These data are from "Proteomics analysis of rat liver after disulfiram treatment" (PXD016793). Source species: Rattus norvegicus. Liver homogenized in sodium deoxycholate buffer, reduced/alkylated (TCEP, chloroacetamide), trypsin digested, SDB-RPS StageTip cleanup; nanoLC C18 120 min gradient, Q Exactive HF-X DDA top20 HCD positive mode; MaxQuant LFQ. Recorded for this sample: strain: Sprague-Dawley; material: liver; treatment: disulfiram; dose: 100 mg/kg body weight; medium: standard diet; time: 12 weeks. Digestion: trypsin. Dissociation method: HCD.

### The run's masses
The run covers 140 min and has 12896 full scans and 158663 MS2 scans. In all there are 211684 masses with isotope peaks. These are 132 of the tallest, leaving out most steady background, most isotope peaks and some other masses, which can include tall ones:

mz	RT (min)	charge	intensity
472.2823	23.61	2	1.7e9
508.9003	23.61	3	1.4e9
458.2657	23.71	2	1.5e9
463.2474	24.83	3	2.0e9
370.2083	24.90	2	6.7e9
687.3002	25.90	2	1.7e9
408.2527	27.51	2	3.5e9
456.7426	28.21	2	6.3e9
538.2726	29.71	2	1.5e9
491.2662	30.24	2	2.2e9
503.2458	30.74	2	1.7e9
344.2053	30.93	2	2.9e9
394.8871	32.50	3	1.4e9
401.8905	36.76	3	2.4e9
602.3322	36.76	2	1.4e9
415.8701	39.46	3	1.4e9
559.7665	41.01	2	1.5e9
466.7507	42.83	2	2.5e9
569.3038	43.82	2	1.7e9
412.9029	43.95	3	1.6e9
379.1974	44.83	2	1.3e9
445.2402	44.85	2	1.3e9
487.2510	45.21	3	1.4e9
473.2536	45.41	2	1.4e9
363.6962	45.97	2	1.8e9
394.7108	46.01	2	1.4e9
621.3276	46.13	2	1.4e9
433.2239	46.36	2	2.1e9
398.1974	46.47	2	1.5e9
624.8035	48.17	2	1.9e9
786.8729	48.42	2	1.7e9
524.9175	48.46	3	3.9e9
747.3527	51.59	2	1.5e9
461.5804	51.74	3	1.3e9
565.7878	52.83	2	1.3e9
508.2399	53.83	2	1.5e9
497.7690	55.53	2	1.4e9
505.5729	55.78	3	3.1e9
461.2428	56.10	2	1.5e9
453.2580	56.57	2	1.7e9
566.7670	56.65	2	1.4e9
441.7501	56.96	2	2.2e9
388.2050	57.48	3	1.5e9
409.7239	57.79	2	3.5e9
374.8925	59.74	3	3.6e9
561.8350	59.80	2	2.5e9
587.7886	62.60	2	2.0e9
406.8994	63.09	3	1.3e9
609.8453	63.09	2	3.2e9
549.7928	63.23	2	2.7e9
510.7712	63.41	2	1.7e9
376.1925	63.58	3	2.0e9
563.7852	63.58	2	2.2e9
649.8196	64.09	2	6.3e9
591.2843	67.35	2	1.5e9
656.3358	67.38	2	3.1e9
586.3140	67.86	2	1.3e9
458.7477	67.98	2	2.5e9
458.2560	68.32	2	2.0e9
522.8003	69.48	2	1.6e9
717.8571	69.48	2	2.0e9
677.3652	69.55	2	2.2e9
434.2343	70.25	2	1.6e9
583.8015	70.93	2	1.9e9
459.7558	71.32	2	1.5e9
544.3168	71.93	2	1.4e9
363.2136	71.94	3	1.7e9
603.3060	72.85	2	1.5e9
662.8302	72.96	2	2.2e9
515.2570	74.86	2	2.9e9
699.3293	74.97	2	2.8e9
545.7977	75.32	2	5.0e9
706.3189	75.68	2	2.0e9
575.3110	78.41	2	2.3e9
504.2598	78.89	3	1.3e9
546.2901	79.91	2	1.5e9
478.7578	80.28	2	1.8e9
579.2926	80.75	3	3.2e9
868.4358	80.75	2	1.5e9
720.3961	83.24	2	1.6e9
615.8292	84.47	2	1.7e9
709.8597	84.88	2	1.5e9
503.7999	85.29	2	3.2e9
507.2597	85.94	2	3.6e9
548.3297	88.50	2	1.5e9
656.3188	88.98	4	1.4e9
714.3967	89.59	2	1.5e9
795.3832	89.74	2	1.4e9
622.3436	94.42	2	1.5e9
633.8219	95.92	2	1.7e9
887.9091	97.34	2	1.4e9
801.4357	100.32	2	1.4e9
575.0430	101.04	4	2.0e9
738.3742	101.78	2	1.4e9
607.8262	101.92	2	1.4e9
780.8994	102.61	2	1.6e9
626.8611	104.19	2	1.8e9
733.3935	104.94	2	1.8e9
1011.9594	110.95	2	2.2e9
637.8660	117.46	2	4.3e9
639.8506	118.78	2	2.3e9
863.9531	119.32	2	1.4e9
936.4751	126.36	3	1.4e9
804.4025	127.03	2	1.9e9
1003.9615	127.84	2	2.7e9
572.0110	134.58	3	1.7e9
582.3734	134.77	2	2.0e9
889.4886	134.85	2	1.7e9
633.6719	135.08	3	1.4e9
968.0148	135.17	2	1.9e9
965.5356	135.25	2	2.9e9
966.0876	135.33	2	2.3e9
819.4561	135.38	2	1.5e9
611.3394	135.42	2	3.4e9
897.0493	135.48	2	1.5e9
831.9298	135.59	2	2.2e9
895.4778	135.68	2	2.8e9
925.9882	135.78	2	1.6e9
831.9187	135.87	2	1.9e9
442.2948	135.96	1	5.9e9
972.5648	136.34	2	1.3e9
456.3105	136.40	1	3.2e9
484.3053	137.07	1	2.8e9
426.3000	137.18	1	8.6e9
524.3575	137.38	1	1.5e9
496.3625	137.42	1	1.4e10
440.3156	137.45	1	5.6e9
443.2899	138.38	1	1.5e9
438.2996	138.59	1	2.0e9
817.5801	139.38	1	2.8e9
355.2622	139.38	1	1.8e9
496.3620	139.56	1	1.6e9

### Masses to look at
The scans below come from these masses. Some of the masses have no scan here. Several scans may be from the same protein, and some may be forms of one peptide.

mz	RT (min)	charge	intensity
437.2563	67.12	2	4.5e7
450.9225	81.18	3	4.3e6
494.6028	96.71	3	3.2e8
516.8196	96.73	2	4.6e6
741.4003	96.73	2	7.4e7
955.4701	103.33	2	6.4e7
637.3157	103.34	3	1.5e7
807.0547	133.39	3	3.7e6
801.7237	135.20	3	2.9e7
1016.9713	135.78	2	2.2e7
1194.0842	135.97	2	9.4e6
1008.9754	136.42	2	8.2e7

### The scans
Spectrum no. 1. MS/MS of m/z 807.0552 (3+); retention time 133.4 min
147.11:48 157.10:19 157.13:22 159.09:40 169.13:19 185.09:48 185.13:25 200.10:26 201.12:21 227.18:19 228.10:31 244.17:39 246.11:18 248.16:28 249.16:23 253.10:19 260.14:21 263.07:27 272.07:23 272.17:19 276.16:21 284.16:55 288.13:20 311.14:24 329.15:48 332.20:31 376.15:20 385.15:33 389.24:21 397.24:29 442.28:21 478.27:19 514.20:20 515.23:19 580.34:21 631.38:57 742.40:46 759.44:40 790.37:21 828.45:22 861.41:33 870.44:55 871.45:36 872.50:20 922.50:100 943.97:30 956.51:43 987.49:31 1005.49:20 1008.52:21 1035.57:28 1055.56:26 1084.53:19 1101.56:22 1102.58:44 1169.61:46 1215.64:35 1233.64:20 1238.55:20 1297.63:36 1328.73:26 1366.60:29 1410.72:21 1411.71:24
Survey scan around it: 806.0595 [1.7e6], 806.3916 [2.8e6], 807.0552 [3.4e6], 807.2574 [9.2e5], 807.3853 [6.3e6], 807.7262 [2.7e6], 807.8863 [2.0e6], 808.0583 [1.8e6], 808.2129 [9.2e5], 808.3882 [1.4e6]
Peak assignments:
  147.11 y1
  276.16 y2
  389.24 y3
  631.38 y6
  759.44 y7
  922.50 y8
  1035.57 y9
  1297.63 y11
  1410.72 y12
  870.44 y15 2+
  943.97 y16 2+
  246.11 b3
  742.40 y7-NH3
  1233.64 y11-CH4SO
  228.10 b3-H2O
  329.15 b4-H2O
  515.23 b5-H2O
  376.15 int. LDM[Oxidation]
  159.09 W immonium
Best hit: SGTTWM[Oxidation]SEILDM[Oxidation]IYQGGKLEK, 0.99
Protein: Sulfotransferase 1A1 (Sult1a1, P17988)

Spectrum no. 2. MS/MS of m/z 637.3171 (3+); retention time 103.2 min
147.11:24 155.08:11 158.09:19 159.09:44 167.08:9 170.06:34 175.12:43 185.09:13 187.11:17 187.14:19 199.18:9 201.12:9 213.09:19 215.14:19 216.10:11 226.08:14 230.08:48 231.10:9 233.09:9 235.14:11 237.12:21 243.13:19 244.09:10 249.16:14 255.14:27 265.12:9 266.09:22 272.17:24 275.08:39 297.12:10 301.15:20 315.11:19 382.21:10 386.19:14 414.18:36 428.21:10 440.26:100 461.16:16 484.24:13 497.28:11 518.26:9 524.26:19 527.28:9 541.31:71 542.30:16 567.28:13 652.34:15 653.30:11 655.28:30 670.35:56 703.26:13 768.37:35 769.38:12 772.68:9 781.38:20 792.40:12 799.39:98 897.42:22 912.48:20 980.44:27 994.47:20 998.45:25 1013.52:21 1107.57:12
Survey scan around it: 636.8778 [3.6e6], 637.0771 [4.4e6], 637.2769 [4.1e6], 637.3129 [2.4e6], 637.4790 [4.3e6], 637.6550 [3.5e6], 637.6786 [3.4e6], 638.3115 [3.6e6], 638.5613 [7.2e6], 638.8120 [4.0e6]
Peak assignments:
  175.12 y1
  272.17 y2
  440.26 y4
  541.31 y5
  670.35 y6
  799.39 y7
  912.48 y8
  1013.52 y9
  315.11 b3
  414.18 b4
  655.28 b7
  768.37 b8
  897.42 b9
  998.45 b10
  158.09 y1-NH3
  255.14 y2-NH3
  652.34 y6-H2O
  781.38 y7-H2O
  980.44 b10-H2O
  386.19 a4
  155.08 int. PG
  167.08 int. PS-H2O
  185.09 int. PS
  187.14 int. TL-CO
  213.09 int. ET-H2O
  215.14 int. TL
  231.10 int. ET
  243.13 int. LE
  484.24 int. PSGLE
Best hit: C[Carbamidomethyl]PGVPSGLETLEETPAPR, 0.99
Protein: Sulfotransferase 1A1 (Sult1a1, P17988)

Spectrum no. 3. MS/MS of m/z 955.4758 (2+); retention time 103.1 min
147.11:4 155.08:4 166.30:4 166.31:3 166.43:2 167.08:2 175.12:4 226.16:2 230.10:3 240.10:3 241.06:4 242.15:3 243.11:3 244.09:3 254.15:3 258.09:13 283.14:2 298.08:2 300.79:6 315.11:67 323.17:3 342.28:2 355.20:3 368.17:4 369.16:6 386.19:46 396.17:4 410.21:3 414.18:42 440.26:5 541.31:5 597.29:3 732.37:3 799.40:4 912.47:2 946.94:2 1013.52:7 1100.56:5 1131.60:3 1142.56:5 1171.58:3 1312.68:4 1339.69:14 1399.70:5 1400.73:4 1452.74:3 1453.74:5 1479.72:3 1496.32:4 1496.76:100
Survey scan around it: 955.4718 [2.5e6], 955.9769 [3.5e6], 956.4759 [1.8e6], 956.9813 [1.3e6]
Same neutral mass as scan 2, at another charge and at about the same time. Recurring here: scan 2's b3, b4, y1, y4, y5, y7, y8 and y9.
Peak assignments:
  175.12 y1
  440.26 y4
  541.31 y5
  799.40 y7
  912.47 y8
  1013.52 y9
  1142.56 y10
  1312.68 y12
  1399.70 y13
  1496.76 y14
  258.09 b2
  315.11 b3
  414.18 b4
  1479.72 y14-NH3
  396.17 b4-H2O
  230.10 a2
  386.19 a4
  946.94 p-NH3 2+
  155.08 int. PG
  254.15 int. PGV
  355.20 int. PSGL
Best hit: C[Carbamidomethyl]PGVPSGLETLEETPAPR, 0.90
Protein: Sulfotransferase 1A1 (Sult1a1, P17988)

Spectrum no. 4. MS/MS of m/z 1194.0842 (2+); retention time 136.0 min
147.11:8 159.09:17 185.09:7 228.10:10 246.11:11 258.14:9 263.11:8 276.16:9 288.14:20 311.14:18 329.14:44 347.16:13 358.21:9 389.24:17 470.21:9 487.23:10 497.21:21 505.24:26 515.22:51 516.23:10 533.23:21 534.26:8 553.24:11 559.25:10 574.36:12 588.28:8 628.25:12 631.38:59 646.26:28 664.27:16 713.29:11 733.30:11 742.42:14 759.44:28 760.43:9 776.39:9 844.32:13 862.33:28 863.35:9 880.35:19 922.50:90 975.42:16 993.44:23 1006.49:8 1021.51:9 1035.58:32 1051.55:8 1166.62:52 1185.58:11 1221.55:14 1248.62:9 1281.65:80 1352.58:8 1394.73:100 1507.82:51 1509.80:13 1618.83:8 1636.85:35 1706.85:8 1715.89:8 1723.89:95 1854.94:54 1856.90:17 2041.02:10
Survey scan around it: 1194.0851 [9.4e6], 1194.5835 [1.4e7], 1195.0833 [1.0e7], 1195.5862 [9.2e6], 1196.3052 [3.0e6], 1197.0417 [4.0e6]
Relative to scan 1, the neutral mass is about 31.99 Da lighter. Shared peaks include that scan's b3, y1, y2, y3, y6, y7, y8 and y9.
Peak assignments:
  147.11 y1
  276.16 y2
  389.24 y3
  574.36 y5
  631.38 y6
  759.44 y7
  922.50 y8
  1035.58 y9
  1166.62 y10
  1281.65 y11
  1394.73 y12
  1507.82 y13
  1636.85 y14
  1723.89 y15
  1854.94 y16
  2041.02 y17
  246.11 b3
  347.16 b4
  533.23 b5
  664.27 b6
  880.35 b8
  993.44 b9
  1221.55 b11
  1352.58 b12
  258.14 y2-H2O
  742.42 y7-NH3
  1618.83 y14-H2O
  1706.85 y15-NH3
  228.10 b3-H2O
  329.14 b4-H2O
  515.22 b5-H2O
  646.26 b6-H2O
  733.30 b7-H2O
  862.33 b8-H2O
  975.42 b9-H2O
  505.24 a5
  1185.58 p-NH3 2+
  288.14 int. TW
  159.09 W immonium
Best hit: SGTTWMSEILDMIYQGGKLEK, 0.99
Protein: Sulfotransferase 1A1 (Sult1a1, P17988)

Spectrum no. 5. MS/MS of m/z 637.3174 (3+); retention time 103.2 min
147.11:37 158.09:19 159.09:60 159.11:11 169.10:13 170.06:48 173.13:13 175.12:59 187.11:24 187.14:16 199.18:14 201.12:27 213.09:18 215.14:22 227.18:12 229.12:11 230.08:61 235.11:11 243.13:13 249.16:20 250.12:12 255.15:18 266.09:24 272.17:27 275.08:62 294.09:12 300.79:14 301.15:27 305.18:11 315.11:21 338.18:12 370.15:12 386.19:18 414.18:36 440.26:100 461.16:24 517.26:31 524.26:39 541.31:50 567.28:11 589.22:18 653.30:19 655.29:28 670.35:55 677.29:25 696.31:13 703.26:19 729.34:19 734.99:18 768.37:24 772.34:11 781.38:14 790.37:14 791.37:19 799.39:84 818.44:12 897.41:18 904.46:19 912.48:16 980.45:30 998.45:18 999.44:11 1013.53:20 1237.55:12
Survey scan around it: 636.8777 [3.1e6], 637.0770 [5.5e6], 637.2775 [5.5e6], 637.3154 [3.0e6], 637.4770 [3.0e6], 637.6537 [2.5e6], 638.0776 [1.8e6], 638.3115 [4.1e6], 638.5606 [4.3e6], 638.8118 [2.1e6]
The same precursor as scan 2 and at about the same time. The peaks in common include that scan's y1, y2, y4, y5, y6, y7, y8 and y9.
Peak assignments:
  175.12 y1
  272.17 y2
  440.26 y4
  541.31 y5
  670.35 y6
  799.39 y7
  912.48 y8
  1013.53 y9
  315.11 b3
  414.18 b4
  655.29 b7
  768.37 b8
  897.41 b9
  998.45 b10
  158.09 y1-NH3
  255.15 y2-NH3
  781.38 y7-H2O
  980.45 b10-H2O
  386.19 a4
Best hit: C[Carbamidomethyl]PGVPSGLETLEETPAPR, 0.99
Protein: Sulfotransferase 1A1 (Sult1a1, P17988)

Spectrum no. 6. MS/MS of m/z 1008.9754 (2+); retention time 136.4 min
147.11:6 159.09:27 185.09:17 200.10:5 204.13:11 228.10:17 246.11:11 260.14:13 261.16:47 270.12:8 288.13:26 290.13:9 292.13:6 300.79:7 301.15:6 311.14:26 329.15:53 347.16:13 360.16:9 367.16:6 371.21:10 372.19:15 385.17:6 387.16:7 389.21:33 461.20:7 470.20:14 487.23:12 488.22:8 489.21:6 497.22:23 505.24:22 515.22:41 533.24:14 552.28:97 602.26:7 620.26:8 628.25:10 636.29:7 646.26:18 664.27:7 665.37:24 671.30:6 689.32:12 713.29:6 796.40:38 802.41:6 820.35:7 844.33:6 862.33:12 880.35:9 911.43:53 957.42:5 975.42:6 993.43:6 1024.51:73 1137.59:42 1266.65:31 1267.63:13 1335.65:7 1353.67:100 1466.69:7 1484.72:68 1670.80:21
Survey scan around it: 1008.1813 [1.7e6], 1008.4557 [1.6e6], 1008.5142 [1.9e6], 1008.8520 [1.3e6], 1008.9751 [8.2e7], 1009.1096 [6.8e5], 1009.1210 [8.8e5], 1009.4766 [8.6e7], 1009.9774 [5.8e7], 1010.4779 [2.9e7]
Compared with scan 4, the neutral mass is about 370.22 Da lighter. The peaks in common include that scan's b3, b4, b5, b6, b8, b9 and y1. Shifted by that mass: that scan's y6 to 261.16 (y3 here), y7 to 389.21 (y4 here), y8 to 552.28 (y5 here), y9 to 665.37 (y6 here), y10 to 796.40 (y7 here).
Peak assignments:
  147.11 y1
  204.13 y2
  261.16 y3
  389.21 y4
  552.28 y5
  665.37 y6
  796.40 y7
  911.43 y8
  1024.51 y9
  1137.59 y10
  1266.65 y11
  1353.67 y12
  1484.72 y13
  1670.80 y14
  246.11 b3
  347.16 b4
  533.24 b5
  664.27 b6
  880.35 b8
  993.43 b9
  372.19 y4-NH3
  1466.69 y13-H2O
  228.10 b3-H2O
  329.15 b4-H2O
  515.22 b5-H2O
  646.26 b6-H2O
  862.33 b8-H2O
  975.42 b9-H2O
  505.24 a5
  260.14 int. TW-CO
  270.12 int. TW-H2O
  288.13 int. TW
  292.13 int. YQ
  360.16 int. LDM
  461.20 int. MSEI
  159.09 W immonium
Best hit: SGTTWMSEILDMIYQGGK, 0.99
Protein: Sulfotransferase 1A1 (Sult1a1, P17988)

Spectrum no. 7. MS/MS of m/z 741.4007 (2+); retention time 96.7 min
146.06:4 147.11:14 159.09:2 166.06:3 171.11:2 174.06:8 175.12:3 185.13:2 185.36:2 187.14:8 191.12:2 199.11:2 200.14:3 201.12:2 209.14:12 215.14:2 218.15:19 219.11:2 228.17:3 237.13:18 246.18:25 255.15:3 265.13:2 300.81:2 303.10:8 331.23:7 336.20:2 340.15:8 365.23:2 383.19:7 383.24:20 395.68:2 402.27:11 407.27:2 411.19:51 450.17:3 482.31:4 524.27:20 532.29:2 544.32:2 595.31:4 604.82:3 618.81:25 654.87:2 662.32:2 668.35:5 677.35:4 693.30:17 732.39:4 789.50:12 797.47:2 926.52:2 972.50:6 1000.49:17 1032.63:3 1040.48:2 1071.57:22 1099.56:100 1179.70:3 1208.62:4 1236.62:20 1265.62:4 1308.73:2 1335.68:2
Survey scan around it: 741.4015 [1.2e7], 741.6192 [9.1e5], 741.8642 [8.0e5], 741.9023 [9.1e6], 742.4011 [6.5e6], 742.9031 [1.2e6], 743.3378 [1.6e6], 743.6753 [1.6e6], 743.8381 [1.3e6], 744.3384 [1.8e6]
Peak assignments:
  147.11 y1
  246.18 y2
  383.24 y3
  482.31 y4
  789.50 y7
  1032.63 y9
  1179.70 y10
  1308.73 y11
  174.06 b1
  303.10 b2
  450.17 b3
  693.30 b5
  395.68 b6 2+
  1000.49 b8
  1099.56 b9
  1236.62 b10
  618.81 b10 2+
  1335.68 b11
  668.35 b11 2+
  228.17 y2-H2O
  365.23 y3-H2O
  146.06 a1
  972.50 a8
  1071.57 a9
  1208.62 a10
  732.39 p-H2O 2+
  209.14 int. VH-CO
  237.13 int. VH
  336.20 int. VHV
  407.27 int. PPLV
  544.32 int. PPLVH
Best hit: [Acetyl]-MEFSRPPLVHVK, 0.99
Protein: Sulfotransferase 1A1 (Sult1a1, P17988)

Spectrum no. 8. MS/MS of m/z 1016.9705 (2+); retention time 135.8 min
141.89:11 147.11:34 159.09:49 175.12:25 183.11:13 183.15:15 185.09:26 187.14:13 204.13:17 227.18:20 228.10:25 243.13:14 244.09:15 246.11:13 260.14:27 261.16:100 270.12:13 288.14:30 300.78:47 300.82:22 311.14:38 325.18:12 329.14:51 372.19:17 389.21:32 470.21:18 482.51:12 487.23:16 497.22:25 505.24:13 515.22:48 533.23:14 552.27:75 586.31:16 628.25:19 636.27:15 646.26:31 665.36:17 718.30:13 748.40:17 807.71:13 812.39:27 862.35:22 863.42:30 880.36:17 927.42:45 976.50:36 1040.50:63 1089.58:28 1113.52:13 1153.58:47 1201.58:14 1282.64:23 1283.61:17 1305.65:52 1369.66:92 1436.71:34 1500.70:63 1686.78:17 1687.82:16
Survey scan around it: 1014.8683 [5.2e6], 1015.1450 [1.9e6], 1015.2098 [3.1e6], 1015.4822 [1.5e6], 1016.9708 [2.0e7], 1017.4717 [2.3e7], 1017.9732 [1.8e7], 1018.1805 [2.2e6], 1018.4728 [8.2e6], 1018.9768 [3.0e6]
Against scan 6, this peptide measures about 15.99 Da heavier. Shared peaks include that scan's b5, b8, y1, y2, y3, y4, y5 and y6. Shifted by that mass: scan 6's y7 to 812.39, y8 to 927.42, y9 to 1040.50, y10 to 1153.58, y11 to 1282.64.
Peak assignments:
  147.11 y1
  204.13 y2
  261.16 y3
  389.21 y4
  552.27 y5
  665.36 y6
  812.39 y7
  927.42 y8
  1040.50 y9
  1153.58 y10
  1282.64 y11
  1369.66 y12
  1500.70 y13
  1686.78 y14
  246.11 b3
  533.23 b5
  880.36 b8
  372.19 y4-NH3
  863.42 y8-CH4SO
  976.50 y9-CH4SO
  1436.71 y13-CH4SO
  228.10 b3-H2O
  329.14 b4-H2O
  515.22 b5-H2O
  646.26 b6-H2O
  862.35 b8-H2O
  505.24 a5
  227.18 int. IL
  243.13 int. EI
  260.14 int. TW-CO
  270.12 int. TW-H2O
  288.14 int. TW
  159.09 W immonium
Best hit: SGTTWMSEILDM[Oxidation]IYQGGK, 0.99
Protein: Sulfotransferase 1A1 (Sult1a1, P17988)

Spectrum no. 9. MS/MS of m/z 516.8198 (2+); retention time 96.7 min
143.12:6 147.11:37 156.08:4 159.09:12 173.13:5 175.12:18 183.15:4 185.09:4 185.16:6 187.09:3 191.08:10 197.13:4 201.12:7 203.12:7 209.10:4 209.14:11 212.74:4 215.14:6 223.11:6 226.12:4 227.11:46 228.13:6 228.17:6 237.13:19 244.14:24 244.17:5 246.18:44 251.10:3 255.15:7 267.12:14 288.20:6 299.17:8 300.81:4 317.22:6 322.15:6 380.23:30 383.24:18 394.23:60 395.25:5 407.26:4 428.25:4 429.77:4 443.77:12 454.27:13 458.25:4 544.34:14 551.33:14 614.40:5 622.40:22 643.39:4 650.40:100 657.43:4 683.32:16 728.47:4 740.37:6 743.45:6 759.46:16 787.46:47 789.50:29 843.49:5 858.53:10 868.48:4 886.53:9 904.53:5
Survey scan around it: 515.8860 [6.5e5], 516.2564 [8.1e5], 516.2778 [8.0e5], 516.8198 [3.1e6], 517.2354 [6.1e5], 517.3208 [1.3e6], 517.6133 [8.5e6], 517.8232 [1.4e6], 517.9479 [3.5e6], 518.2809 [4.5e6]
Against scan 7, the neutral mass is about 449.16 Da lighter. The two peak together, so the shorter may have broken off the longer in the ion source. Shared peaks include scan 7's y1, y2, y3 and y7. Moved by the same mass, divided by the ion's charge: scan 7's b5 to 244.14 (b2 here), b8 to 551.33 (b5 here), b9 to 650.40 (b6 here), b10 to 787.46 (b7 here), b10 2+ to 394.23 (b7 2+ here).
Peak assignments:
  147.11 y1
  246.18 y2
  383.24 y3
  789.50 y7
  395.25 y7 2+
  244.14 b2
  551.33 b5
  650.40 b6
  787.46 b7
  394.23 b7 2+
  886.53 b8
  443.77 b8 2+
  228.17 y2-H2O
  227.11 b2-NH3
  622.40 a6
  759.46 a7
  858.53 a8
  209.14 int. VH-CO
  237.13 int. VH
  407.26 int. PPLV
  643.39 int. PPLVHV
Best hit: SRPPLVHVK, 0.98
Protein: Sulfotransferase 1A1 (Sult1a1, P17988)

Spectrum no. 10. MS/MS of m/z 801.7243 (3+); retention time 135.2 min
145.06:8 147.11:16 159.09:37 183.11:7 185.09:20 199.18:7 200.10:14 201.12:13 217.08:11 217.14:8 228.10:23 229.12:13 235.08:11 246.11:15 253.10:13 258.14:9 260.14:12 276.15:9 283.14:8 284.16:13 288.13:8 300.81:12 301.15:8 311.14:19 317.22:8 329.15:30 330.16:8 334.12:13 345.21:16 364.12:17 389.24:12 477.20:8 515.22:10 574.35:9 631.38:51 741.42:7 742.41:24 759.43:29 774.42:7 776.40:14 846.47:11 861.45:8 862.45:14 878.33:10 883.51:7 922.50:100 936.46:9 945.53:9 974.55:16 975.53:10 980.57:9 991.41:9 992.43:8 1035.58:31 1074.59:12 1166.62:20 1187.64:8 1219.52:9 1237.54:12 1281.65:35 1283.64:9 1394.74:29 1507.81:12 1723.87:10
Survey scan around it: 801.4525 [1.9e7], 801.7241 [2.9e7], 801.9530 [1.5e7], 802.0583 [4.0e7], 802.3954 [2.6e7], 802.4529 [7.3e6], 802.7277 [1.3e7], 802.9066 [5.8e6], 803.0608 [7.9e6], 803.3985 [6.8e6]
Against scan 1, this peptide measures about 15.99 Da lighter. Shared peaks include that scan's b3, y1, y2, y3, y6, y7, y8 and y9. Moved by the same mass, divided by the ion's charge: that scan's y11 to 1281.65, y12 to 1394.74, y15 2+ to 862.45.
Peak assignments:
  147.11 y1
  276.15 y2
  389.24 y3
  574.35 y5
  631.38 y6
  759.43 y7
  922.50 y8
  1035.58 y9
  1166.62 y10
  1281.65 y11
  1394.74 y12
  1507.81 y13
  862.45 y15 2+
  145.06 b2
  246.11 b3
  1237.54 b11
  258.14 y2-H2O
  741.42 y7-H2O
  742.41 y7-NH3
  228.10 b3-H2O
  329.15 b4-H2O
  515.22 b5-H2O
  878.33 b8-H2O
  1219.52 b11-H2O
  201.12 int. LD-CO
  217.08 int. SE
  229.12 int. LD
  235.08 int. M[Oxidation]S
  260.14 int. TW-CO
  288.13 int. TW
  334.12 int. WM[Oxidation]
  364.12 int. M[Oxidation]SE
  477.20 int. M[Oxidation]SEI
  159.09 W immonium
Best hit: SGTTWM[Oxidation]SEILDMIYQGGKLEK, 0.99
Protein: Sulfotransferase 1A1 (Sult1a1, P17988)

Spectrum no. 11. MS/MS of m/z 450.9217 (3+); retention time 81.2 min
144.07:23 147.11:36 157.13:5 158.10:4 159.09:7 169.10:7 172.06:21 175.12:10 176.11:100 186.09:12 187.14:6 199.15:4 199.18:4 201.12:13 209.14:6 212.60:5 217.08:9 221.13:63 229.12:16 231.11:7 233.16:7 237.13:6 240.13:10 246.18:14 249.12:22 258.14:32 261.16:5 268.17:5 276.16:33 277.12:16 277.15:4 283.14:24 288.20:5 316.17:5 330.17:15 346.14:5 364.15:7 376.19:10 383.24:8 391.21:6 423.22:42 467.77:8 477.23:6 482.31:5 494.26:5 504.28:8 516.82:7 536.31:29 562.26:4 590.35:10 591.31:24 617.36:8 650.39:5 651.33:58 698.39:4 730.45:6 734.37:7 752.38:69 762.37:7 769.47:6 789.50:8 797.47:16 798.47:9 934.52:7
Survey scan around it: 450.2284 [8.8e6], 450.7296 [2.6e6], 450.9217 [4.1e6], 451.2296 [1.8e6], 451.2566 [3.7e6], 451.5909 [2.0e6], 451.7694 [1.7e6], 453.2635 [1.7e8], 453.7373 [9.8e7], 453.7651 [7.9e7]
Relative to scan 7, the neutral mass is about 131.04 Da lighter. Recurring here: that scan's y1, y2, y3, y4 and y7. Shifted by that mass: that scan's b2 to 172.06 (b1 here), b5 to 562.26 (b4 here).
Peak assignments:
  147.11 y1
  246.18 y2
  383.24 y3
  482.31 y4
  789.50 y7
  516.82 y9 2+
  590.35 y10 2+
  172.06 b1
  562.26 b4
  144.07 a1
Best hit: [Acetyl]-EFSRPPLVHVK, 0.99
Protein: Sulfotransferase 1A1 (Sult1a1, P17988)
Likely co-fragmented peptide: FTDLFEK, charge 2, m/z 450.23; its peaks: b2 249.12, y2 276.16, b3 364.15, y3 423.22, b4 477.23, y4 536.31, y5 651.33, y6 752.38

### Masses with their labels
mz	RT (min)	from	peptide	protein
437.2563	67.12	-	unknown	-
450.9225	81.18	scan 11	[Acetyl]-EFSRPPLVHVK	Sult1a1
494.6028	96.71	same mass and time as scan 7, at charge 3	[Acetyl]-MEFSRPPLVHVK	Sult1a1
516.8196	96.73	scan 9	SRPPLVHVK	Sult1a1
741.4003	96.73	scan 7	[Acetyl]-MEFSRPPLVHVK	Sult1a1
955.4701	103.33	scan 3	C[Carbamidomethyl]PGVPSGLETLEETPAPR	Sult1a1
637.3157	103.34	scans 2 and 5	C[Carbamidomethyl]PGVPSGLETLEETPAPR	Sult1a1
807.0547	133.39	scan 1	SGTTWM[Oxidation]SEILDM[Oxidation]IYQGGKLEK	Sult1a1
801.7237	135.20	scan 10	SGTTWM[Oxidation]SEILDMIYQGGKLEK	Sult1a1
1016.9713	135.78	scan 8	SGTTWMSEILDM[Oxidation]IYQGGK	Sult1a1
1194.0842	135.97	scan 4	SGTTWMSEILDMIYQGGKLEK	Sult1a1
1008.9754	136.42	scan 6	SGTTWMSEILDMIYQGGK	Sult1a1

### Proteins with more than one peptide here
- Scans 1, 2, 3, 4, 5, 6, 7, 8, 9, 10 and 11: 6 peptides of Sulfotransferase 1A1 (Sult1a1, P17988). These scans cover residues 1-12, 45-65 and 82-99 of its 291 residues.